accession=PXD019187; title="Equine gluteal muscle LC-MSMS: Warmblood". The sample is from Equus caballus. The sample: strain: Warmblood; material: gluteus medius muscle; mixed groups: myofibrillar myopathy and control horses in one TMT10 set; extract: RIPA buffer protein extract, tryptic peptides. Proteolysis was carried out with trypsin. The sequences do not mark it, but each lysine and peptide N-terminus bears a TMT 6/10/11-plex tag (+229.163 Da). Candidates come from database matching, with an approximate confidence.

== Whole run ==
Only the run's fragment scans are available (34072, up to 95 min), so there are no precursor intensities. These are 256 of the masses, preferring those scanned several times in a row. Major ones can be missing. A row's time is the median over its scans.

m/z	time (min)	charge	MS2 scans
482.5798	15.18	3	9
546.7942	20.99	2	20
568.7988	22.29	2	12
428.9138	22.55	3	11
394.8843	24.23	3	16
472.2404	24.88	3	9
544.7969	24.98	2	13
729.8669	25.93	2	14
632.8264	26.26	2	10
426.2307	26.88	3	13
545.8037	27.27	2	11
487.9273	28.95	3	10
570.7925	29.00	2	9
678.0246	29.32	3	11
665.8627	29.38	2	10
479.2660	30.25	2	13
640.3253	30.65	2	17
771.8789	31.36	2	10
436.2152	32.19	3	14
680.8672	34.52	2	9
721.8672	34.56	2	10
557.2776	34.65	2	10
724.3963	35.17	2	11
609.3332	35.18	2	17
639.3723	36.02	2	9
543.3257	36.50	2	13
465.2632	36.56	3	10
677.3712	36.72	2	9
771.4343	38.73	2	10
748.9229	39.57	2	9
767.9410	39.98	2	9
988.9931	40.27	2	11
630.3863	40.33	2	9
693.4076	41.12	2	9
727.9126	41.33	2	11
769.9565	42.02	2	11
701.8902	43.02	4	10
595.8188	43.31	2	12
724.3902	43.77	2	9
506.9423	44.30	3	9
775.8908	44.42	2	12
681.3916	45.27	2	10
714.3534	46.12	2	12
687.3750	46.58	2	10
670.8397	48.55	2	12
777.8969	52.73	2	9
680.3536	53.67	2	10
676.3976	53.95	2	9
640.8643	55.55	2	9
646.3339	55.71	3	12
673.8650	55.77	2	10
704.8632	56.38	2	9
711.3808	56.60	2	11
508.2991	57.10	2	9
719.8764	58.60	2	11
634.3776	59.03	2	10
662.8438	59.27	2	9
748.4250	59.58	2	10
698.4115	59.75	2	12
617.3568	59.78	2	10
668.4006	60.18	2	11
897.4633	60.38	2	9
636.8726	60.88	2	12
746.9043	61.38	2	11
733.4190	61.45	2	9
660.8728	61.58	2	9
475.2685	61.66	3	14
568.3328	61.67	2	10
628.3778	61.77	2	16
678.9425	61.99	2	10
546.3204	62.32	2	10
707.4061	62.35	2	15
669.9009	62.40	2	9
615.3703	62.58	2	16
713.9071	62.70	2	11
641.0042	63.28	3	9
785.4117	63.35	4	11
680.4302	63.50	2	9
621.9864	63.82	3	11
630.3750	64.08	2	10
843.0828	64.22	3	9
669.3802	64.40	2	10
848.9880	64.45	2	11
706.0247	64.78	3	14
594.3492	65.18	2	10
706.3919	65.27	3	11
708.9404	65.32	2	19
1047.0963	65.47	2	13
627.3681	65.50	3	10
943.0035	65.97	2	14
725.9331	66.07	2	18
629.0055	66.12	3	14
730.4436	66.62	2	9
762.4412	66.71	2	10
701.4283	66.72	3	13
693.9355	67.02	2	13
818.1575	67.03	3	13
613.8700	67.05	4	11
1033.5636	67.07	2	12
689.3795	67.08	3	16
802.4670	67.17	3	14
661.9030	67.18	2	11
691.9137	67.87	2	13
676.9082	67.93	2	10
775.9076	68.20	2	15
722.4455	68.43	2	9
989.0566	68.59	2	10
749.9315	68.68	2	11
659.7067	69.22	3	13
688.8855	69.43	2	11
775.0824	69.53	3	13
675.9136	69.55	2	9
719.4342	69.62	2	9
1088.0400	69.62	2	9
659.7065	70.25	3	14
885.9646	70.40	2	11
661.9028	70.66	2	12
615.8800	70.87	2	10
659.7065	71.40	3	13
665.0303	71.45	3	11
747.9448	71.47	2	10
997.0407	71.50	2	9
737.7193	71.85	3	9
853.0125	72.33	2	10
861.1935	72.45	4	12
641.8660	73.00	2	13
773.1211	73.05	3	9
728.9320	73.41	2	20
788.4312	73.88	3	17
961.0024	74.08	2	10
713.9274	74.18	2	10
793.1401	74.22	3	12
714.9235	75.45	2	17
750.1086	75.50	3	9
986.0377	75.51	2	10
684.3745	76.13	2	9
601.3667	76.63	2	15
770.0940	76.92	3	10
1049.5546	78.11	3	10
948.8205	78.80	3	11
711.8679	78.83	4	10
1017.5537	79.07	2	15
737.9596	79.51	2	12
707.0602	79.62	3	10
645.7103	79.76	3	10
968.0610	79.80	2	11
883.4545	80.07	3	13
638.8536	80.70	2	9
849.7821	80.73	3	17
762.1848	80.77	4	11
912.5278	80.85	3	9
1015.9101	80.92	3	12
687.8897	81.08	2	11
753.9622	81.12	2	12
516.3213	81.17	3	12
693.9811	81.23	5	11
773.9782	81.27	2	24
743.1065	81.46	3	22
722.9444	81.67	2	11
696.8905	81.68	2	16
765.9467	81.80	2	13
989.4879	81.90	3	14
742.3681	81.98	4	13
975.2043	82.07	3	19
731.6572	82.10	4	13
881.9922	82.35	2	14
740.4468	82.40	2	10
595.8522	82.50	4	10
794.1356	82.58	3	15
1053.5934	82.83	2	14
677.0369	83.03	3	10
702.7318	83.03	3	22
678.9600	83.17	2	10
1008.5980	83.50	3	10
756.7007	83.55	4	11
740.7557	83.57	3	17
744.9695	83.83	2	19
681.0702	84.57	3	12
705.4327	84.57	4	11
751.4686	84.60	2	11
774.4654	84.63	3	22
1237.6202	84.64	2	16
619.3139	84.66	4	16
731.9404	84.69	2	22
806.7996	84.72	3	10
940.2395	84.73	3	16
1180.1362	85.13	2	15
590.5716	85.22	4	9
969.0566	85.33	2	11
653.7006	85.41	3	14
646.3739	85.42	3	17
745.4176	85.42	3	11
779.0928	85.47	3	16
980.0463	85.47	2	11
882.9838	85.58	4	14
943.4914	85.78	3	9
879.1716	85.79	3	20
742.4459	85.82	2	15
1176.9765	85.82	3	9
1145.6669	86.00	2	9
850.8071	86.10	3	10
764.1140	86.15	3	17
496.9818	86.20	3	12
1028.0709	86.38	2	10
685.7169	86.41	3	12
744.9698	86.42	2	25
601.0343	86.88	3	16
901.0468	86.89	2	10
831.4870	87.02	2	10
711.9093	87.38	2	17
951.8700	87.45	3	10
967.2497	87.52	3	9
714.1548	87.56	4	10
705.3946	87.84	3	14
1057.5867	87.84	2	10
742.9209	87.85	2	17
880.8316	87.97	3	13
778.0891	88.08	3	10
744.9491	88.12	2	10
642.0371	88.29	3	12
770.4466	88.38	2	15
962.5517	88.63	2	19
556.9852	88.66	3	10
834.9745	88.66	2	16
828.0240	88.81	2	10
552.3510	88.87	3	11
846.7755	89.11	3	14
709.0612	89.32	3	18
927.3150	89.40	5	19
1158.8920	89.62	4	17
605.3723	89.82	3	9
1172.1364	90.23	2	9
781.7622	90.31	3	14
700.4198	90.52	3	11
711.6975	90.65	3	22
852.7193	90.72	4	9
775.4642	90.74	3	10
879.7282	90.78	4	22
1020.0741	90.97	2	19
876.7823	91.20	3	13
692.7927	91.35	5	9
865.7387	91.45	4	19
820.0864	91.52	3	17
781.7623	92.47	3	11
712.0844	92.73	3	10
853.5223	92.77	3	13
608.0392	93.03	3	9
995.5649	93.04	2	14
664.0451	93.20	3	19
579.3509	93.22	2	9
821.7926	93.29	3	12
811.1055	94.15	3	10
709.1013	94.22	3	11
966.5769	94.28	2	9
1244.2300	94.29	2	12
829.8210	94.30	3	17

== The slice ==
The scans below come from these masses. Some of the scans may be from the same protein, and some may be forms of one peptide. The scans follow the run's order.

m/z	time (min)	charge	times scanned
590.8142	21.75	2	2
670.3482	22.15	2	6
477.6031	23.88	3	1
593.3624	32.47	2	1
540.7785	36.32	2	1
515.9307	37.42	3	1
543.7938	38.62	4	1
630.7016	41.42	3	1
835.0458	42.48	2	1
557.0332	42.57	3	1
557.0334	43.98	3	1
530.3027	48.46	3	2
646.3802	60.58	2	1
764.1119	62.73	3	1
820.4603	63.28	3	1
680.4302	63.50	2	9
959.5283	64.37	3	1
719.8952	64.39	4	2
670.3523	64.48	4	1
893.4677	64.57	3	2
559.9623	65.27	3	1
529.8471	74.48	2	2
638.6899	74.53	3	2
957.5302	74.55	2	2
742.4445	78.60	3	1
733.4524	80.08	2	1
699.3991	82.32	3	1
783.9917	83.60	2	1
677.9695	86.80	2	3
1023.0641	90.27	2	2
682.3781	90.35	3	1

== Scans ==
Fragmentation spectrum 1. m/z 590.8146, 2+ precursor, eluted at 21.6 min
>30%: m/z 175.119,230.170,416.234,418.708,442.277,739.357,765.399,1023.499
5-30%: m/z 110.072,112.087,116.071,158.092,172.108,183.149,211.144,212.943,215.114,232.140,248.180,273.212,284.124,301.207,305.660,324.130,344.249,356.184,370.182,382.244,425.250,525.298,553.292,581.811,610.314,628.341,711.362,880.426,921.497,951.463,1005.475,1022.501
Annotation: 175.119 -> y1 +R; 232.140 -> y2 +G; 442.277 -> y4 +PI; 628.341 -> y6 +GE; 765.399 -> y7 +H; 880.426 -> y8 +D; 301.207 -> b1 +A; 416.234 -> b2 +D; 553.292 -> b3 +H; 610.314 -> b4 +G; 305.660 -> b4++; 739.357 -> b5 +E; 370.182 -> b5++; 418.708 -> b6++ +P; 158.092 -> y1-NH3; 215.114 -> y2-NH3; 425.250 -> y4-NH3; 273.212 -> a1; 525.298 -> a3; 711.362 -> a5; 581.811 -> p-H2O++; 183.149 -> PI-CO internal; 211.144 -> PI internal; 284.124 -> GEP internal; 324.130 -> HGE internal; 110.072 -> H immonium; 112.087 -> R-NH3 immonium; 230.170 -> tag ion
Rank 1: ADHGEPIGR, very high, 99%
Source protein: Heat shock protein HSP 90-beta (HSP90AB1, Q9GKX8)

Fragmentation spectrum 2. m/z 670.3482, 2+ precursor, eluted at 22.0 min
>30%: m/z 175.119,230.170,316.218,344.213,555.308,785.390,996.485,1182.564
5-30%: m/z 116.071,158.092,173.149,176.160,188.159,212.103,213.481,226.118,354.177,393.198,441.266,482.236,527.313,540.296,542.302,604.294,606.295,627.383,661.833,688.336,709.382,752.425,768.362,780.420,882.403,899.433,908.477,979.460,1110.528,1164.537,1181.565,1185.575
Annotation: 175.119 -> y1 +R; 688.336 -> y6; 785.390 -> y7 +P; 393.198 -> y7++; 899.433 -> y8 +N; 996.485 -> y9 +P; 344.213 -> b1 +N; 441.266 -> b2 +P; 555.308 -> b3 +N; 709.382 -> b5 +PG; 780.420 -> b6 +A; 908.477 -> b7 +Q; 158.092 -> y1-NH3; 768.362 -> y7-NH3; 882.403 -> y8-NH3; 979.460 -> y9-NH3; 316.218 -> a1; 527.313 -> a3; 752.425 -> a6; 661.833 -> p-NH3++; 212.103 -> PN internal; 226.118 -> PGA internal; 354.177 -> PGAQ internal; 482.236 -> PGAQQ internal; 230.170 -> tag ion
Rank 1: NPNPGAQQER, very high, 99%
Source protein: Serpin family F member 2 (SERPINF2, A0A9L0TER8)

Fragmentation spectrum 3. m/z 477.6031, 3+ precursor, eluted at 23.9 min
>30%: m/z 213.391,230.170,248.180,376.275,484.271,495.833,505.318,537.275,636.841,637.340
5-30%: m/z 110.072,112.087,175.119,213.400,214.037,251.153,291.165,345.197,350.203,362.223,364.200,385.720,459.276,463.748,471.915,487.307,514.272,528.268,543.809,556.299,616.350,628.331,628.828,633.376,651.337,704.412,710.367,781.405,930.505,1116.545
Annotation: 376.275 -> y1 +K; 505.318 -> y2 +E; 633.376 -> y3 +Q; 704.412 -> y4 +A; 930.505 -> y6 +PE; 543.809 -> y7++ +R; 345.197 -> b1 +D; 251.153 -> b2++ +R; 364.200 -> b4++ +PE; 463.748 -> b6++ +AQ; 528.268 -> b7++ +E; 487.307 -> y2-H2O; 616.350 -> y3-NH3; 484.271 -> b2-NH3; 291.165 -> b3-NH3++; 710.367 -> b4-NH3; 781.405 -> b5-NH3; 112.087 -> R-NH3 immonium; 230.170 -> tag ion
Rank 1: DRPEAQEK, very high, 99%
Source protein: Leiomodin-3 (LMOD3, A0A3Q2I5W3)

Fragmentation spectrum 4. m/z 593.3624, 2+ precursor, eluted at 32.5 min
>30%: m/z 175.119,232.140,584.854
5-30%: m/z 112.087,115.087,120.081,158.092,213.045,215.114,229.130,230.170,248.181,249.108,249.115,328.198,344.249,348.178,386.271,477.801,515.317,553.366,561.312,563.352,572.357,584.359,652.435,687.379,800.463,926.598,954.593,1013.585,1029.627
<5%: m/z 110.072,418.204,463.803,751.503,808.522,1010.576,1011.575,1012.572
Annotation: 175.119 -> y1 +R; 232.140 -> y2 +G; 418.204 -> y4 +GE; 687.379 -> y7 +AVV; 800.463 -> y8 +I; 386.271 -> b1 +R; 954.593 -> b7; 477.801 -> b7++; 158.092 -> y1-NH3; 215.114 -> y2-NH3; 553.366 -> b3-NH3; 652.435 -> b4-NH3; 751.503 -> b5-NH3; 808.522 -> b6-NH3; 926.598 -> a7; 584.359 -> p-H2O++; 584.854 -> p-NH3++; 112.087 -> R-NH3 immonium; 230.170 -> tag ion
Rank 1: RIAVVGEGR, very high, 99%
Source protein: WD repeat-containing protein 1 (WDR1, F6Z8W0)

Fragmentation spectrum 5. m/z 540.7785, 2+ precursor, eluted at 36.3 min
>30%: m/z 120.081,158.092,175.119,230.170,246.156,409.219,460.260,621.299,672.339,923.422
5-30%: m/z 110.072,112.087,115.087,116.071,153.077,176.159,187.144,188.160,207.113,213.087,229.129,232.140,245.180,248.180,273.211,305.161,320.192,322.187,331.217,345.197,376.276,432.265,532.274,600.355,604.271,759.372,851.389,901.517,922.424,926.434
Annotation: 175.119 -> y1 +R; 322.187 -> y2 +F; 409.219 -> y3 +S; 621.299 -> y5 +PD; 331.217 -> b1 +T; 460.260 -> b2 +E; 672.339 -> b4 +PD; 759.372 -> b5 +S; 158.092 -> y1-NH3; 305.161 -> y2-NH3; 604.271 -> y5-NH3; 432.265 -> a2; 213.087 -> PD internal; 112.087 -> R-NH3 immonium; 120.081 -> F immonium; 230.170 -> tag ion
Rank 1: TEPDSFR, very high, 99%
Source protein: Leiomodin-3 (LMOD3, A0A3Q2I5W3)

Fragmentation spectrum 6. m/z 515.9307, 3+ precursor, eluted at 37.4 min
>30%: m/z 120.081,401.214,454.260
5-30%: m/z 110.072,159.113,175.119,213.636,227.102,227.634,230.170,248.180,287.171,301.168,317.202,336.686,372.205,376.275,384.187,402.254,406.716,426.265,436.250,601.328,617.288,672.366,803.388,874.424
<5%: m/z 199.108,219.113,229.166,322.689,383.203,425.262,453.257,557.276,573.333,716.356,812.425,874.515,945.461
Annotation: 175.119 -> y1 +R; 401.214 -> y3 +PE; 617.288 -> y5 +TD; 716.356 -> y6 +V; 803.388 -> y7 +S; 874.424 -> y8 +A; 945.461 -> y9 +A; 317.202 -> b1 +S; 454.260 -> b2 +H; 227.634 -> b2++; 601.328 -> b3 +F; 301.168 -> b3++; 672.366 -> b4 +A; 336.686 -> b4++; 372.205 -> b5++ +A; 383.203 -> y3-H2O; 384.187 -> y3-NH3; 436.250 -> b2-H2O; 812.425 -> b6-H2O; 406.716 -> b6-H2O++; 426.265 -> a2; 573.333 -> a3; 199.108 -> PE-CO internal; 219.113 -> FA internal; 227.102 -> PE internal; 110.072 -> H immonium; 120.081 -> F immonium; 230.170 -> tag ion
Rank 1: SHFAASVTDPER, very high, 99%
Source protein: Acyl-CoA synthetase short-chain family member 3, mitochondrial (ACSS3, A0A3Q2HZ72)

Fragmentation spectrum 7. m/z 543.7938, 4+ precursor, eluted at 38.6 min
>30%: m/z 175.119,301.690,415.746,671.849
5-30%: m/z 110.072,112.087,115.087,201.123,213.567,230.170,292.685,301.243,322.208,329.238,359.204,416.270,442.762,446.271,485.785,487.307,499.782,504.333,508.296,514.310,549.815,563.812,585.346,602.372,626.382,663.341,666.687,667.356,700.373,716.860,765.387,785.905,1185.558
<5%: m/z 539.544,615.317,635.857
Annotation: 175.119 -> y1 +R; 602.372 -> y5; 301.690 -> y5++; 359.204 -> y6++ +D; 415.746 -> y7++ +L; 716.860 -> y13++; 765.387 -> y14++ +P; 615.317 -> y17+++ +SAR; 329.238 -> b1 +V; 416.270 -> b2 +S; 487.307 -> b3 +A; 322.208 -> b4++ +R; 442.762 -> b7++ +PSG; 499.782 -> b8++ +N; 563.812 -> b9++ +Q; 671.849 -> b11++ +TD; 785.905 -> b13++ +LD; 666.687 -> b17+++; 514.310 -> y4-NH3; 585.346 -> y5-NH3; 292.685 -> y5-H2O++; 700.373 -> y6-NH3; 626.382 -> b4-NH3; 663.341 -> b11-NH3++; 301.243 -> a1; 539.544 -> p-NH3++++; 201.123 -> SL internal; 112.087 -> R-NH3 immonium; 230.170 -> tag ion
Rank 1: VSARPSGNQTDLDASLRR, very high, 99%
Source protein: Leiomodin-3 (LMOD3, A0A3Q2I5W3)

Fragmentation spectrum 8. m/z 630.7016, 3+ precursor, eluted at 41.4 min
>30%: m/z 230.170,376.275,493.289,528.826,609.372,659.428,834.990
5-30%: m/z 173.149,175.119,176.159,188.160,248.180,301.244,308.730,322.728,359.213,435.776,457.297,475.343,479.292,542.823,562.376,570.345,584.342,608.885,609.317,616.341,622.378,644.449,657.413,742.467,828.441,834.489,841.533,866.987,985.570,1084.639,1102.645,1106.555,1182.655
Annotation: 376.275 -> y1 +K; 475.343 -> y2 +V; 562.376 -> y3 +S; 659.428 -> y4 +P; 644.449 -> b2 +GK; 322.728 -> b2++; 435.776 -> b4++ +PE; 985.570 -> b5 +D; 493.289 -> b5++; 1084.639 -> b6 +V; 542.823 -> b6++; 616.341 -> b7++ +M[+15.9949]; 742.467 -> y5-CH4SO; 841.533 -> y6-CH4SO; 1182.655 -> y9-CH4SO; 609.372 -> p-CH4SO+++; 230.170 -> tag ion
Rank 1: GKPEDVM[+15.9949]PSVK, very high, 99%
Source protein: Ubiquitin domain-containing protein UBFD1 (UBFD1, A0A9L0T6P6)

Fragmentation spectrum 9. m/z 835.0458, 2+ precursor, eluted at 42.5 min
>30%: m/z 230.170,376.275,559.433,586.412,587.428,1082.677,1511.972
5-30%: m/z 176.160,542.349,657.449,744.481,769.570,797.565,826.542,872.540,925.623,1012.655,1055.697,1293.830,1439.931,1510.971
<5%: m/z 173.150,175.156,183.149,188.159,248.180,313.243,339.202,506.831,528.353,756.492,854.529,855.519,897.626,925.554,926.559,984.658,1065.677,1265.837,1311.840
Annotation: 376.275 -> y1 +K; 586.412 -> y3 +PL; 657.449 -> y4 +A; 744.481 -> y5 +S; 872.540 -> y6 +Q; 1082.677 -> y8 +PI; 587.428 -> b1 +K; 797.565 -> b3 +PI; 925.623 -> b4 +Q; 1012.655 -> b5 +S; 506.831 -> b5++; 542.349 -> b6++ +A; 1293.830 -> b8 +PL; 854.529 -> y6-H2O; 855.519 -> y6-NH3; 1065.677 -> b6-H2O; 559.433 -> a1; 769.570 -> a3; 897.626 -> a4; 984.658 -> a5; 1265.837 -> a8; 826.542 -> p-NH3++; 339.202 -> PIQ internal; 230.170 -> tag ion
Rank 1: KPIQSAPLK, very high, 99%
Source protein: MICOS complex subunit MIC60 (IMMT, F6R6I2)

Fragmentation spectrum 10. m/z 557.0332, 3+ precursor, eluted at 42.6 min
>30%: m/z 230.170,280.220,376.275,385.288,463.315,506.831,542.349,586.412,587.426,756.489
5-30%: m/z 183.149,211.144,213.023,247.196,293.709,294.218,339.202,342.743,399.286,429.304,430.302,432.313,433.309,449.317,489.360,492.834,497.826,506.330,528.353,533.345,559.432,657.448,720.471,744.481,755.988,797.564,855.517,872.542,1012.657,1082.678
Same neutral mass as scan 9, in a different charge state and at about the same time. Recurring here: that scan's b5++, b6++, y1, y3, y4, y5, y6 and y8.
Annotation: 376.275 -> y1 +K; 489.360 -> y2 +L; 586.412 -> y3 +P; 293.709 -> y3++; 657.448 -> y4 +A; 744.481 -> y5 +S; 872.542 -> y6 +Q; 1082.678 -> y8 +PI; 587.426 -> b1 +K; 294.218 -> b1++; 342.743 -> b2++ +P; 797.564 -> b3 +I; 399.286 -> b3++; 463.315 -> b4++ +Q; 1012.657 -> b5 +S; 506.831 -> b5++; 542.349 -> b6++ +A; 855.517 -> y6-NH3; 497.826 -> b5-H2O++; 533.345 -> b6-H2O++; 559.432 -> a1; 183.149 -> PI-CO internal; 211.144 -> PI internal; 339.202 -> PIQ internal; 230.170 -> tag ion
Rank 1: KPIQSAPLK, very high, 99%
Source protein: MICOS complex subunit MIC60 (IMMT, F6R6I2)

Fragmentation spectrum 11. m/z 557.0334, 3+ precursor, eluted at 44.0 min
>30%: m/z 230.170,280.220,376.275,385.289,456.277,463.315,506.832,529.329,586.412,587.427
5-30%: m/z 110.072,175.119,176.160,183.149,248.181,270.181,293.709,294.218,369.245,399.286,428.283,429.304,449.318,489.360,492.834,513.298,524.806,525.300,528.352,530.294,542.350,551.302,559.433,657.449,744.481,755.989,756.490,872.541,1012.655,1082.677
The same precursor as scan 10. Shared peaks include scan 10's y1, y2, y3, y3++, y4, y5, y6 and y8.
Annotation: 376.275 -> y1 +K; 489.360 -> y2 +L; 586.412 -> y3 +P; 293.709 -> y3++; 657.449 -> y4 +A; 744.481 -> y5 +S; 872.541 -> y6 +Q; 1082.677 -> y8 +PI; 587.427 -> b1 +K; 294.218 -> b1++; 399.286 -> b3++ +PI; 463.315 -> b4++ +Q; 1012.655 -> b5 +S; 506.832 -> b5++; 542.350 -> b6++ +A; 559.433 -> a1; 230.170 -> tag ion
Rank 1: KPIQSAPLK, very high, 99%
Source protein: MICOS complex subunit MIC60 (IMMT, F6R6I2)

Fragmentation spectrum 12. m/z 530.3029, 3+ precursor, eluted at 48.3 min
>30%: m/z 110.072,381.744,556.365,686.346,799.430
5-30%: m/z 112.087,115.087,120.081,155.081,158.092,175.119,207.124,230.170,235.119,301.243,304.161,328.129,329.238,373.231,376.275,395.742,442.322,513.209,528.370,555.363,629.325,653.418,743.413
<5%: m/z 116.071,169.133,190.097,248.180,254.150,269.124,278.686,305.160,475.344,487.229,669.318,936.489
Annotation: 175.119 -> y1 +R; 304.161 -> y2 +E; 629.325 -> y5 +PVE; 686.346 -> y6 +G; 799.430 -> y7 +L; 936.489 -> y8 +H; 329.238 -> b1 +V; 442.322 -> b2 +L; 556.365 -> b3 +N; 653.418 -> b4 +P; 395.742 -> b5++ +H; 158.092 -> y1-NH3; 669.318 -> y6-NH3; 301.243 -> a1; 528.370 -> a3; 155.081 -> GP internal; 207.124 -> PH-CO internal; 235.119 -> PH internal; 254.150 -> GPV internal; 110.072 -> H immonium; 112.087 -> R-NH3 immonium; 230.170 -> tag ion
Rank 1: VLNPHLGPVEER, very high, 99%
Source protein: Dysferlin (DYSF, A0A9L0R8C2)

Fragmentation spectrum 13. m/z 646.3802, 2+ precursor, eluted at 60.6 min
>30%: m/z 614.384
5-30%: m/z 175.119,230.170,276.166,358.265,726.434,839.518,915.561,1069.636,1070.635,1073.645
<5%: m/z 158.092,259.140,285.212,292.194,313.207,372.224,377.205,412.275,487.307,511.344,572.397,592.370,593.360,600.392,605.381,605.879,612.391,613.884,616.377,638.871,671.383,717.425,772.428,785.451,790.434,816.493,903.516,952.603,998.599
Annotation: 175.119 -> y1 +R; 276.166 -> y2 +T; 616.377 -> y5 +NLL; 717.425 -> y6 +T; 816.493 -> y7 +V; 915.561 -> y8 +V; 377.205 -> b1 +M[+15.9949]; 790.434 -> b5; 903.516 -> b6 +L; 158.092 -> y1-NH3; 259.140 -> y2-NH3; 372.224 -> y3-NH3; 412.275 -> b2-CH4SO; 511.344 -> b3-CH4SO; 612.391 -> b4-CH4SO; 726.434 -> b5-CH4SO; 772.428 -> b5-H2O; 839.518 -> b6-CH4SO; 952.603 -> b7-CH4SO; 614.384 -> p-CH4SO++; 230.170 -> tag ion
Rank 1: M[+15.9949]VVTNLLTR, very high, 99%
Source protein: Leiomodin-3 (LMOD3, A0A3Q2I5W3)

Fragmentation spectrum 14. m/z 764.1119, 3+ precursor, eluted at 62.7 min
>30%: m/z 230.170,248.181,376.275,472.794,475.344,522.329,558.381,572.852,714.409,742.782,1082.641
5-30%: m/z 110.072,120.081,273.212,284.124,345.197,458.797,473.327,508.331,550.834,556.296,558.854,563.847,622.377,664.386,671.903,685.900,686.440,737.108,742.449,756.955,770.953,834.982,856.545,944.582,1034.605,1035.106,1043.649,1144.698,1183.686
Annotation: 376.275 -> y1 +K; 475.344 -> y2 +V; 622.377 -> y3 +M[+15.9949]; 345.197 -> b1 +D; 944.582 -> b4 +LKE; 472.794 -> b4++; 1043.649 -> b5 +V; 522.329 -> b5++; 1144.698 -> b6 +T; 572.852 -> b6++; 685.900 -> b8++ +PE; 714.409 -> b9++ +G; 770.953 -> b10++ +L; 834.982 -> b11++ +Q; 558.381 -> y3-CH4SO; 686.440 -> y4-CH4SO; 856.545 -> y6-CH4SO; 1082.641 -> y8-CH4SO; 1183.686 -> y9-CH4SO; 563.847 -> b6-H2O++; 742.782 -> p-CH4SO+++; 284.124 -> PEG internal; 230.170 -> tag ion
Rank 1: DLKEVTPEGLQM[+15.9949]VK, very high, 99%
Source protein: Bifunctional phosphoribosylaminoimidazole carboxylase/phosphoribosylaminoimidazole succinocarboxamide synthetase (PAICS, A0A9L0S927)

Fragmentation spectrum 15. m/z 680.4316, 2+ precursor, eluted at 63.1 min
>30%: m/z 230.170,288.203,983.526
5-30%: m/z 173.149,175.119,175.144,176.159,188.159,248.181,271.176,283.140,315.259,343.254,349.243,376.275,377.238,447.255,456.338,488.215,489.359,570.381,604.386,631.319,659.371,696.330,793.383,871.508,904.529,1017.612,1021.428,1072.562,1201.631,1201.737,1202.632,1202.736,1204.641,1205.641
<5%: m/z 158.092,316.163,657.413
Annotation: 376.275 -> y1 +K; 489.359 -> y2 +I; 604.386 -> y3 +D; 904.529 -> y6 +NSV; 1017.612 -> y7 +I; 343.254 -> b1 +I; 456.338 -> b2 +I; 570.381 -> b3 +N; 657.413 -> b4 +S; 871.508 -> b6 +VD; 315.259 -> a1; 230.170 -> tag ion
Rank 1: IINSVDIK, very high, 99%
Source protein: WD repeat-containing protein 1 (WDR1, F6Z8W0)

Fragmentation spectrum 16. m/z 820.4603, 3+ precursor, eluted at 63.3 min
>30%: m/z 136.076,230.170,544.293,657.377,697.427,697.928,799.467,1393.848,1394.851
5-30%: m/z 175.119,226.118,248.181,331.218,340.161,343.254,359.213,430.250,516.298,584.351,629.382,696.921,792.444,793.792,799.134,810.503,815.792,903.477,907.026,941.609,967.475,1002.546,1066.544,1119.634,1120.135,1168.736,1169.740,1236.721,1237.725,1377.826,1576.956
Annotation: 175.119 -> y1 +R; 584.351 -> y5; 941.609 -> y6 +K; 1168.736 -> y8 +NI; 1393.848 -> y10 +PQ; 697.427 -> y10++; 359.213 -> b1 +E; 430.250 -> b2 +A; 544.293 -> b3 +N; 657.377 -> b4 +I; 967.475 -> b6 +YM[+15.9949]; 1066.544 -> b7 +V; 903.477 -> b6-CH4SO; 1002.546 -> b7-CH4SO; 331.218 -> a1; 516.298 -> a3; 629.382 -> a4; 799.134 -> p-CH4SO+++; 226.118 -> PQ internal; 340.161 -> PQN internal; 810.503 -> PQNIK internal; 136.076 -> Y immonium; 230.170 -> tag ion; 697.928 -> y10++ isotope; 1169.740 -> y8 isotope; 1394.851 -> y10 isotope
Rank 1: EANIYM[+15.9949]VPQNIKPALQR, very high, 99%
Source protein: Dysferlin (DYSF, A0A9L0R8C2)

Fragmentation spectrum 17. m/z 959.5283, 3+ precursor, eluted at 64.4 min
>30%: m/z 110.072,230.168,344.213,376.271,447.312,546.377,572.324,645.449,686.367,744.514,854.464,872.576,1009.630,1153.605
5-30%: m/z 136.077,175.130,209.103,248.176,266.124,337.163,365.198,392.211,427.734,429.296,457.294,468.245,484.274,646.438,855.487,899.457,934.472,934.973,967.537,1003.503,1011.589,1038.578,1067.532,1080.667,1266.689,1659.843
Annotation: 376.271 -> y1 +K; 447.312 -> y2 +A; 546.377 -> y3 +V; 645.449 -> y4 +V; 744.514 -> y5 +V; 872.576 -> y6 +Q; 1009.630 -> y7 +H; 1080.667 -> y8 +A; 344.213 -> b1 +N; 457.294 -> b2 +I; 572.324 -> b3 +D; 686.367 -> b4 +N; 854.464 -> b6 +PA; 967.537 -> b7 +I; 1038.578 -> b8 +A; 1153.605 -> b9 +D; 1266.689 -> b10 +I; 1659.843 -> b13 +YTE; 934.472 -> b15++ +HA; 209.103 -> HA internal; 266.124 -> HQ internal; 337.163 -> AHQ internal; 468.245 -> PAIAD internal; 110.072 -> H immonium; 136.077 -> Y immonium; 230.168 -> tag ion; 934.973 -> b15++ isotope
Rank 1: NIDNPAIADIYTEHAHQVVVAK, very high, 99%
Source protein: WD repeat-containing protein 1 (WDR1, F6Z8W0)

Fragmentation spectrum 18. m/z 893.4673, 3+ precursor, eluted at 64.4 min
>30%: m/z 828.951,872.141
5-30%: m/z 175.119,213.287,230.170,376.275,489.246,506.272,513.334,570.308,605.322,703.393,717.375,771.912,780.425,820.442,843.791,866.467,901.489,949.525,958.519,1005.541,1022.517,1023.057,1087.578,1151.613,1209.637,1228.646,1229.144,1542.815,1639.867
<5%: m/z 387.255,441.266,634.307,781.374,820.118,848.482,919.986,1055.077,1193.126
Annotation: 175.119 -> y1 +R; 506.272 -> y4 +PFS; 901.489 -> y8; 1209.637 -> y11 +PPN; 605.322 -> y11++; 780.425 -> y14++ +PPR; 828.951 -> y15++ +P; 949.525 -> y17++ +LQ; 1023.057 -> y18++ +F; 1087.578 -> y19++ +E; 1151.613 -> y20++ +Q; 634.307 -> b3 +M[+15.9949]QE; 781.374 -> b4 +F; 1022.517 -> b6 +LQ; 489.246 -> y4-NH3; 1542.815 -> y14-NH3; 771.912 -> y14-NH3++; 1639.867 -> y15-NH3; 820.442 -> y15-NH3++; 441.266 -> b2-CH4SO; 570.308 -> b3-CH4SO; 717.375 -> b4-CH4SO; 958.519 -> b6-CH4SO; 872.141 -> p-CH4SO+++; 230.170 -> tag ion
Rank 1: M[+15.9949]QEFLQPPPRPPNPQAVPFSR, very high, 99%
Source protein: Leiomodin-3 (LMOD3, A0A3Q2I5W3)

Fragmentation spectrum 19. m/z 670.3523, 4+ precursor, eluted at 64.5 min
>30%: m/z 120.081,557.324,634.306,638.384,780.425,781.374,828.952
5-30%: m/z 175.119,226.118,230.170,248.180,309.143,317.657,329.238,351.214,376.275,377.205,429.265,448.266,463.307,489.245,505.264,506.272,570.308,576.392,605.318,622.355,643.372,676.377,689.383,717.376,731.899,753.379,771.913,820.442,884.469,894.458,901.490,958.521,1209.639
Same neutral mass as scan 18, in a different charge state and at about the same time. Recurring here: that scan's b4, y1, y4, y8, y11, y11++, y14++ and y15++.
Annotation: 175.119 -> y1 +R; 506.272 -> y4 +PFS; 676.377 -> y6 +AV; 901.490 -> y8 +PQ; 1209.639 -> y11 +PPN; 605.318 -> y11++; 731.899 -> y13++ +PR; 780.425 -> y14++ +P; 828.952 -> y15++ +P; 377.205 -> b1 +M[+15.9949]; 505.264 -> b2 +Q; 634.306 -> b3 +E; 781.374 -> b4 +F; 894.458 -> b5 +L; 489.245 -> y4-NH3; 884.469 -> y8-NH3; 771.913 -> y14-NH3++; 820.442 -> y15-NH3++; 570.308 -> b3-CH4SO; 717.376 -> b4-CH4SO; 958.521 -> b6-CH4SO; 753.379 -> a4; 226.118 -> QP internal; 351.214 -> PPR internal; 448.266 -> PPPR internal; 120.081 -> F immonium; 230.170 -> tag ion
Rank 1: M[+15.9949]QEFLQPPPRPPNPQAVPFSR, very high, 99%
Source protein: Leiomodin-3 (LMOD3, A0A3Q2I5W3)

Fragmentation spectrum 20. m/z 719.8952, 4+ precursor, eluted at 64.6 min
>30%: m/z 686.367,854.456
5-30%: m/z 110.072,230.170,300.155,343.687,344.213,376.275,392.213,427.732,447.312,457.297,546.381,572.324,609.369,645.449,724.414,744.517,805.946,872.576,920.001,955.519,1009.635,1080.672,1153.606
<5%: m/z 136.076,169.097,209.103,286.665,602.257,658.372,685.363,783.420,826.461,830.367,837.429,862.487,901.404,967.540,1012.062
The same neutral mass as scan 17, in a different charge state and at about the same time. The peaks in common include scan 17's y1, y2, y3, y4, y5, y6, y7 and y8.
Annotation: 376.275 -> y1 +K; 447.312 -> y2 +A; 546.381 -> y3 +V; 645.449 -> y4 +V; 744.517 -> y5 +V; 872.576 -> y6 +Q; 1009.635 -> y7 +H; 1080.672 -> y8 +A; 609.369 -> y9++ +H; 724.414 -> y11++ +TE; 805.946 -> y12++ +Y; 862.487 -> y13++ +I; 920.001 -> y14++ +D; 955.519 -> y15++ +A; 1012.062 -> y16++ +I; 344.213 -> b1 +N; 457.297 -> b2 +I; 572.324 -> b3 +D; 686.367 -> b4 +N; 783.420 -> b5 +P; 854.456 -> b6 +A; 967.540 -> b7 +I; 1153.606 -> b9 +AD; 837.429 -> b6-NH3; 658.372 -> a4; 826.461 -> a6; 169.097 -> PA internal; 209.103 -> HA internal; 300.155 -> IAD internal; 110.072 -> H immonium; 136.076 -> Y immonium; 230.170 -> tag ion
Rank 1: NIDNPAIADIYTEHAHQVVVAK, very high, 99%
Source protein: WD repeat-containing protein 1 (WDR1, F6Z8W0)

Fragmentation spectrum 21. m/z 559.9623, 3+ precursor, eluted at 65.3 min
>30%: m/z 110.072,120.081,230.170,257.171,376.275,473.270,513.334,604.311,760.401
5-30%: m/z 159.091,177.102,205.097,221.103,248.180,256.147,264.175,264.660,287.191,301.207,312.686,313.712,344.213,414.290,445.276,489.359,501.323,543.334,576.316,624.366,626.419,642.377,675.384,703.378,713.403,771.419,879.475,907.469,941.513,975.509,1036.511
Annotation: 376.275 -> y1 +K; 513.334 -> y2 +H; 257.171 -> y2++; 642.377 -> y3 +E; 771.419 -> y4 +E; 975.509 -> y6 +GF; 287.191 -> b1 +G; 473.270 -> b2 +W; 604.311 -> b3 +M; 703.378 -> b4 +V; 760.401 -> b5 +G; 907.469 -> b6 +F; 1036.511 -> b7 +E; 624.366 -> y3-H2O; 312.686 -> y3-H2O++; 445.276 -> a2; 576.316 -> a3; 675.384 -> a4; 879.475 -> a6; 177.102 -> GF-CO internal; 205.097 -> GF internal; 110.072 -> H immonium; 120.081 -> F immonium; 159.091 -> W immonium; 230.170 -> tag ion
Rank 1: GWMVGFEEHK, very high, 99%
Source protein: Dysferlin (DYSF, A0A9L0R8C2)

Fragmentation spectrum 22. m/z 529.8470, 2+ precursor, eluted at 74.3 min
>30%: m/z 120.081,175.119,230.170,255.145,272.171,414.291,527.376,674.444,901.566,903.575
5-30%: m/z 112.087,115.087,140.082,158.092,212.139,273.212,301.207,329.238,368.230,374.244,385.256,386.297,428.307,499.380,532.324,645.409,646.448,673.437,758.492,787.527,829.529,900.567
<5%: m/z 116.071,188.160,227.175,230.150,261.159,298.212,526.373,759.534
Annotation: 175.119 -> y1 +R; 272.171 -> y2 +P; 385.256 -> y3 +I; 532.324 -> y4 +F; 645.409 -> y5 +L; 758.492 -> y6 +L; 301.207 -> b1 +A; 414.291 -> b2 +L; 527.376 -> b3 +L; 674.444 -> b4 +F; 787.527 -> b5 +I; 158.092 -> y1-NH3; 255.145 -> y2-NH3; 368.230 -> y3-NH3; 273.212 -> a1; 386.297 -> a2; 499.380 -> a3; 646.448 -> a4; 759.534 -> a5; 227.175 -> LL internal; 261.159 -> LF internal; 374.244 -> LLF internal; 112.087 -> R-NH3 immonium; 120.081 -> F immonium; 230.170 -> tag ion
Rank 1: ALLFIPR, very high, 99%
Source protein: Heat shock protein HSP 90-beta (HSP90AB1, Q9GKX8)

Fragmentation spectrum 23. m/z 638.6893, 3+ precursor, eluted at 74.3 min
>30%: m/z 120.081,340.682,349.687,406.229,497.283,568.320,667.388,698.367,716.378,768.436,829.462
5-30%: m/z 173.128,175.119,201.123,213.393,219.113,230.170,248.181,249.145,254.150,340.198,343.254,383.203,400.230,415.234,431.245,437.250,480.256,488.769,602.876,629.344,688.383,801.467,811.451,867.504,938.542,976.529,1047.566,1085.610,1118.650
Annotation: 175.119 -> y1 +R; 400.230 -> y4 +PGA; 497.283 -> y5 +P; 249.145 -> y5++; 568.320 -> y6 +A; 667.388 -> y7 +V; 768.436 -> y8 +T; 867.504 -> y9 +V; 938.542 -> y10 +A; 1085.610 -> y11 +F; 431.245 -> b3 +SGG; 629.344 -> b5 +PT; 716.378 -> b6 +S; 829.462 -> b7 +L; 976.529 -> b8 +F; 1047.566 -> b9 +A; 383.203 -> y4-NH3; 480.256 -> y5-NH3; 698.367 -> b6-H2O; 811.451 -> b7-H2O; 688.383 -> a6; 801.467 -> a7; 173.128 -> SL-CO internal; 201.123 -> SL internal; 219.113 -> FA internal; 120.081 -> F immonium; 230.170 -> tag ion
Rank 1: SGGPTSLFAVTVAPPGAR, very high, 99%
Source protein: Heterogeneous nuclear ribonucleoprotein U (HNRNPU, A0A9L0RMH2)

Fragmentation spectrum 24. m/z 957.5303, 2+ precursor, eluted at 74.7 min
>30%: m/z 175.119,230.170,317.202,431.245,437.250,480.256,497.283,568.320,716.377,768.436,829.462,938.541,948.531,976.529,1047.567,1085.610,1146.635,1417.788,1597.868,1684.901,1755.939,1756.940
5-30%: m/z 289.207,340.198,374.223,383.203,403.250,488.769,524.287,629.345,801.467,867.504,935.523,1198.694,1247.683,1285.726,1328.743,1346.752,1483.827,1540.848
Same neutral mass as scan 23, at another charge and at about the same time. The peaks in common include scan 23's b9, y1, y5, y6, y8, y9, y10 and y11.
Annotation: 175.119 -> y1 +R; 497.283 -> y5; 568.320 -> y6 +A; 768.436 -> y8 +TV; 867.504 -> y9 +V; 938.541 -> y10 +A; 1085.610 -> y11 +F; 1198.694 -> y12 +L; 1285.726 -> y13 +S; 1483.827 -> y15 +PT; 1540.848 -> y16 +G; 1597.868 -> y17 +G; 317.202 -> b1 +S; 374.223 -> b2 +G; 431.245 -> b3 +G; 629.345 -> b5 +PT; 716.377 -> b6 +S; 829.462 -> b7 +L; 976.529 -> b8 +F; 1047.567 -> b9 +A; 1146.635 -> b10 +V; 1247.683 -> b11 +T; 1346.752 -> b12 +V; 1417.788 -> b13 +A; 383.203 -> y4-NH3; 480.256 -> y5-NH3; 1328.743 -> b12-H2O; 289.207 -> a1; 403.250 -> a3; 801.467 -> a7; 948.531 -> p-H2O++; 230.170 -> tag ion
Rank 1: SGGPTSLFAVTVAPPGAR, very high, 99%
Source protein: Heterogeneous nuclear ribonucleoprotein U (HNRNPU, A0A9L0RMH2)

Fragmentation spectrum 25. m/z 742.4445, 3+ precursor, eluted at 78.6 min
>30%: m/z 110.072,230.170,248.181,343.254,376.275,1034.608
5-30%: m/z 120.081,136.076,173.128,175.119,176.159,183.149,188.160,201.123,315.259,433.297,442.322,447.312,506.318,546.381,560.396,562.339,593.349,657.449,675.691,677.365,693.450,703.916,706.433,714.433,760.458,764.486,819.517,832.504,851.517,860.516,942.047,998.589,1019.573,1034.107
Annotation: 376.275 -> y1 +K; 433.297 -> y2 +G; 562.339 -> y3 +E; 677.365 -> y4 +D; 703.916 -> y9++; 760.458 -> y10++ +L; 860.516 -> y12++ +SI; 942.047 -> y13++ +Y; 343.254 -> b1 +L; 506.318 -> b2 +Y; 593.349 -> b3 +S; 706.433 -> b4 +I; 819.517 -> b5 +L; 832.504 -> b11++; 851.517 -> y12-H2O++; 315.259 -> a1; 136.076 -> Y immonium; 230.170 -> tag ion
Rank 1: LYSILGTTLKDEGK, very high, 99%
Source protein: WD repeat-containing protein 1 (WDR1, F6Z8W0)

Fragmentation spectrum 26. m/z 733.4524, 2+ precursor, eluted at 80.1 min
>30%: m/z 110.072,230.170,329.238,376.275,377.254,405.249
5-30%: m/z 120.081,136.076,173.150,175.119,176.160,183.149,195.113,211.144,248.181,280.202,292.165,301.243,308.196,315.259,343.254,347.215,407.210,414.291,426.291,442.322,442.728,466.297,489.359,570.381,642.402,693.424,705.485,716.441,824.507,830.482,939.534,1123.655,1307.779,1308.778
Annotation: 376.275 -> y1 +K; 489.359 -> y2 +L; 824.507 -> y5 +TSF; 939.534 -> y6 +D; 1123.655 -> y8 +AL; 343.254 -> b1 +L; 414.291 -> b2 +A; 642.402 -> b4 +LD; 830.482 -> b6 +TS; 315.259 -> a1; 120.081 -> F immonium; 230.170 -> tag ion
Rank 1: LALDTSFLK, very high, 99%
Source protein: Leiomodin-3 (LMOD3, A0A3Q2I5W3)

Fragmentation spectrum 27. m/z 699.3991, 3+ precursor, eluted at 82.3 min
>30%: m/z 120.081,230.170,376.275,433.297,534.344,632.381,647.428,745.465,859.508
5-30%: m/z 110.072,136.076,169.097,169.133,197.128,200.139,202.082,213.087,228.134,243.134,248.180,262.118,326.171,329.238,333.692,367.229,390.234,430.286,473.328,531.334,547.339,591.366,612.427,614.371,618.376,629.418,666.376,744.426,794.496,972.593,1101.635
Annotation: 376.275 -> y1 +K; 433.297 -> y2 +G; 534.344 -> y3 +T; 647.428 -> y4 +I; 794.496 -> y5 +F; 430.286 -> b2 +SI; 531.334 -> b3 +T; 632.381 -> b4 +T; 745.465 -> b5 +L; 859.508 -> b6 +N; 972.593 -> b7 +I; 1101.635 -> b8 +E; 629.418 -> y4-H2O; 614.371 -> b4-H2O; 200.139 -> LN-CO internal; 202.082 -> SN internal; 228.134 -> LN internal; 243.134 -> IE internal; 262.118 -> NF internal; 120.081 -> F immonium; 230.170 -> tag ion
Rank 1: SITTLNIESNFITGK, very high, 99%
Source protein: Leiomodin-3 (LMOD3, A0A3Q2I5W3)

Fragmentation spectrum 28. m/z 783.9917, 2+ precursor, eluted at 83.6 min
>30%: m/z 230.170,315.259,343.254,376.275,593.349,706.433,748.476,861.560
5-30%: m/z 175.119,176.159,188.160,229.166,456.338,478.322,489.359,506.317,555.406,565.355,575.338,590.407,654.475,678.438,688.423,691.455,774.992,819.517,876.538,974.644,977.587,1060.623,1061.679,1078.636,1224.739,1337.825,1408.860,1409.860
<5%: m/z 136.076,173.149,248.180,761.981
Compared with scan 25, the neutral mass is about 658.34 Da lighter. Recurring here: scan 25's b1, b2, b3, b4, b5 and y1.
Annotation: 376.275 -> y1 +K; 489.359 -> y2 +L; 590.407 -> y3 +T; 691.455 -> y4 +T; 748.476 -> y5 +G; 861.560 -> y6 +L; 974.644 -> y7 +I; 1061.679 -> y8 +S; 1224.739 -> y9 +Y; 343.254 -> b1 +L; 506.317 -> b2 +Y; 593.349 -> b3 +S; 706.433 -> b4 +I; 819.517 -> b5 +L; 876.538 -> b6 +G; 977.587 -> b7 +T; 1078.636 -> b8 +T; 575.338 -> b3-H2O; 688.423 -> b4-H2O; 1060.623 -> b8-H2O; 315.259 -> a1; 478.322 -> a2; 565.355 -> a3; 678.438 -> a4; 774.992 -> p-H2O++; 136.076 -> Y immonium; 230.170 -> tag ion
Rank 1: LYSILGTTLK, very high, 99%
Source protein: WD repeat-containing protein 1 (WDR1, F6Z8W0)

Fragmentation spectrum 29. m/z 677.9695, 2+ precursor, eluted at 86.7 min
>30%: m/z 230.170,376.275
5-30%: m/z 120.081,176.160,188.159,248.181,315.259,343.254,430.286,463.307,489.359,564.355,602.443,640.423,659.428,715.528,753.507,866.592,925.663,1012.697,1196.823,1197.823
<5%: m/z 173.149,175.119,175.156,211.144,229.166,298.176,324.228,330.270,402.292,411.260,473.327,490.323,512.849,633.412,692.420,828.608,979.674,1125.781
Annotation: 376.275 -> y1 +K; 489.359 -> y2 +L; 602.443 -> y3 +L; 715.528 -> y4 +L; 828.608 -> y5 +L; 925.663 -> y6 +P; 1012.697 -> y7 +S; 343.254 -> b1 +I; 430.286 -> b2 +S; 640.423 -> b4 +PL; 753.507 -> b5 +L; 866.592 -> b6 +L; 979.674 -> b7 +L; 315.259 -> a1; 402.292 -> a2; 211.144 -> PL internal; 298.176 -> SPL internal; 324.228 -> PLL internal; 411.260 -> SPLL internal; 230.170 -> tag ion
Rank 1: ISPLLLLK, very high, 99%
Source protein: Serpin family F member 2 (SERPINF2, A0A9L0TER8)

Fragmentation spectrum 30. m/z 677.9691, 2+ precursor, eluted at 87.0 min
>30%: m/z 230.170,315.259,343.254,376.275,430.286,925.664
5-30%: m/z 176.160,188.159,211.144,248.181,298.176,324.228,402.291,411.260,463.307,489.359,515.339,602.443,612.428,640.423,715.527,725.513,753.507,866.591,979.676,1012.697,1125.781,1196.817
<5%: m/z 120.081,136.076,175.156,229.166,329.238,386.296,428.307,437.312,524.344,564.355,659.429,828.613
Same precursor as scan 29 and at about the same time. Recurring here: scan 29's b7, y1, y2, y3, y4, y5, y6 and y7.
Annotation: 376.275 -> y1 +K; 489.359 -> y2 +L; 602.443 -> y3 +L; 715.527 -> y4 +L; 828.613 -> y5 +L; 925.664 -> y6 +P; 1012.697 -> y7 +S; 343.254 -> b1 +I; 430.286 -> b2 +S; 640.423 -> b4 +PL; 753.507 -> b5 +L; 866.591 -> b6 +L; 979.676 -> b7 +L; 315.259 -> a1; 402.291 -> a2; 612.428 -> a4; 725.513 -> a5; 211.144 -> PL internal; 298.176 -> SPL internal; 324.228 -> PLL internal; 411.260 -> SPLL internal; 437.312 -> PLLL internal; 230.170 -> tag ion
Rank 1: ISPLLLLK, very high, 99%
Source protein: Serpin family F member 2 (SERPINF2, A0A9L0TER8)

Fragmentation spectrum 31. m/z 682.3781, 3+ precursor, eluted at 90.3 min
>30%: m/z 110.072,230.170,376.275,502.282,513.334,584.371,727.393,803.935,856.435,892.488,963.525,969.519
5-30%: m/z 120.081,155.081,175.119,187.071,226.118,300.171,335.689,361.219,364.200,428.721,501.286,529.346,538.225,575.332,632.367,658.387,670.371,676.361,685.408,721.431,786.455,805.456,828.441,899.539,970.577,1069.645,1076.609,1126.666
Annotation: 175.119 -> y1 +R; 529.346 -> y4 +LIQ; 658.387 -> y5 +E; 805.456 -> y6 +F; 892.488 -> y7 +S; 963.525 -> y8 +A; 1076.609 -> y9 +L; 502.282 -> b3 +GSQ; 670.371 -> b5 +PA; 727.393 -> b6 +G; 856.435 -> b7 +E; 969.519 -> b8 +L; 828.441 -> a7; 187.071 -> GE internal; 226.118 -> QP internal; 120.081 -> F immonium; 230.170 -> tag ion
Rank 1: GSQPAGELLASFELIQR, very high, 99%
Source protein: Dysferlin (DYSF, A0A9L0R8C2)
Probable second peptide in the scan: VGDALTLAVGHLDDLPGALSNLSDLHAHK/5 at m/z 682.37, with 376.275 -> y1; 501.286 -> b3; 513.334 -> y2; 584.371 -> y3; 685.408 -> b5; 721.431 -> y4; 786.455 -> b6; 899.539 -> b7; 970.577 -> b8; 1069.645 -> b9; 1126.666 -> b10

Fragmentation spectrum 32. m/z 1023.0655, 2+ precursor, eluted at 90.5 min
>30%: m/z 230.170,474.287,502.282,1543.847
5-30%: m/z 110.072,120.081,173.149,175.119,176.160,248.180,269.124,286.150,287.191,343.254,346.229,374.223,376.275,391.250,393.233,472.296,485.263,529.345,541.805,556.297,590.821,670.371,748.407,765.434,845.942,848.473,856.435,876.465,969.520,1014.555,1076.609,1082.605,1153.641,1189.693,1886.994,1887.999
The same neutral mass as scan 31, at another charge and at about the same time. Shared peaks include that scan's b3, b5, b7, b8, y1, y4 and y9.
Annotation: 175.119 -> y1 +R; 529.345 -> y4 +LIQ; 1076.609 -> y9; 1189.693 -> y10 +L; 1543.847 -> y14; 287.191 -> b1 +G; 374.223 -> b2 +S; 502.282 -> b3 +Q; 670.371 -> b5 +PA; 856.435 -> b7 +GE; 969.520 -> b8 +L; 1082.605 -> b9 +L; 1153.641 -> b10 +A; 286.150 -> y2-NH3; 346.229 -> a2; 474.287 -> a3; 1014.555 -> p-NH3++; 120.081 -> F immonium; 230.170 -> tag ion
Rank 1: GSQPAGELLASFELIQR, very high, 99%
Source protein: Dysferlin (DYSF, A0A9L0R8C2)

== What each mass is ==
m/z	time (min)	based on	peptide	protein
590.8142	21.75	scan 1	ADHGEPIGR	HSP90AB1
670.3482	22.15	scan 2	NPNPGAQQER	SERPINF2
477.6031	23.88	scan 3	DRPEAQEK	LMOD3
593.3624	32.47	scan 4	RIAVVGEGR	WDR1
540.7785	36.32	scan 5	TEPDSFR	LMOD3
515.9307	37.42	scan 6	SHFAASVTDPER	ACSS3
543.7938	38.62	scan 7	VSARPSGNQTDLDASLRR	LMOD3
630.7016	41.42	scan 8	GKPEDVM[+15.9949]PSVK	UBFD1
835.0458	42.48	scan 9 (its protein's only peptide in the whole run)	KPIQSAPLK	IMMT (rests on one peptide)
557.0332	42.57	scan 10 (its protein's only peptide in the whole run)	KPIQSAPLK	IMMT (rests on one peptide)
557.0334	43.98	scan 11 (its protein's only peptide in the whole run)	KPIQSAPLK	IMMT (rests on one peptide)
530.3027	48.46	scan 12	VLNPHLGPVEER	DYSF
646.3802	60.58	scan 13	M[+15.9949]VVTNLLTR	LMOD3
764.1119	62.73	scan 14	DLKEVTPEGLQM[+15.9949]VK	PAICS
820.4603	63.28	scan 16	EANIYM[+15.9949]VPQNIKPALQR	DYSF
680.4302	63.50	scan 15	IINSVDIK	WDR1
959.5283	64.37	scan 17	NIDNPAIADIYTEHAHQVVVAK	WDR1
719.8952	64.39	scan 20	NIDNPAIADIYTEHAHQVVVAK	WDR1
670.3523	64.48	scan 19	M[+15.9949]QEFLQPPPRPPNPQAVPFSR	LMOD3
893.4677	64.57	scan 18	M[+15.9949]QEFLQPPPRPPNPQAVPFSR	LMOD3
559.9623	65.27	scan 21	GWMVGFEEHK	DYSF
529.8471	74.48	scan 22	ALLFIPR	HSP90AB1
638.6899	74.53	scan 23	SGGPTSLFAVTVAPPGAR	HNRNPU
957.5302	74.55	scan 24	SGGPTSLFAVTVAPPGAR	HNRNPU
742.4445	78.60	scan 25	LYSILGTTLKDEGK	WDR1
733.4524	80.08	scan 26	LALDTSFLK	LMOD3
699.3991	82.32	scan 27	SITTLNIESNFITGK	LMOD3
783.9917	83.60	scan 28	LYSILGTTLK	WDR1
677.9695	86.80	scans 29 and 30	ISPLLLLK	SERPINF2
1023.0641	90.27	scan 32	GSQPAGELLASFELIQR	DYSF
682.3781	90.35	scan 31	GSQPAGELLASFELIQR	DYSF

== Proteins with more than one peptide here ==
- Scans 1 and 22: 2 peptides of Heat shock protein HSP 90-beta (HSP90AB1, Q9GKX8). These scans cover residues 169-177 and 331-337 of its 724 residues.
- Scans 2, 29 and 30: 2 peptides of Serpin family F member 2 (SERPINF2, A0A9L0TER8). These scans cover residues 108-115 and 499-508 of its 555 residues.
- Scans 3, 5, 7, 13, 18, 19, 26 and 27: 7 peptides of Leiomodin-3 (LMOD3, A0A3Q2I5W3). These scans cover residues 209-216, 229-255, 319-333, 392-400, 451-471 and 487-493 of its 567 residues.
- Scans 4, 15, 17, 20, 25 and 28: 5 peptides of WD repeat-containing protein 1 (WDR1, F6Z8W0). These scans cover residues 44-65, 116-124, 148-155 and 471-484 of its 606 residues.
- Scans 12, 16, 21, 31 and 32: 4 peptides of Dysferlin (DYSF, A0A9L0R8C2). These scans cover residues 1550-1566, 1602-1618, 2046-2057 and 2150-2159 of its 2388 residues.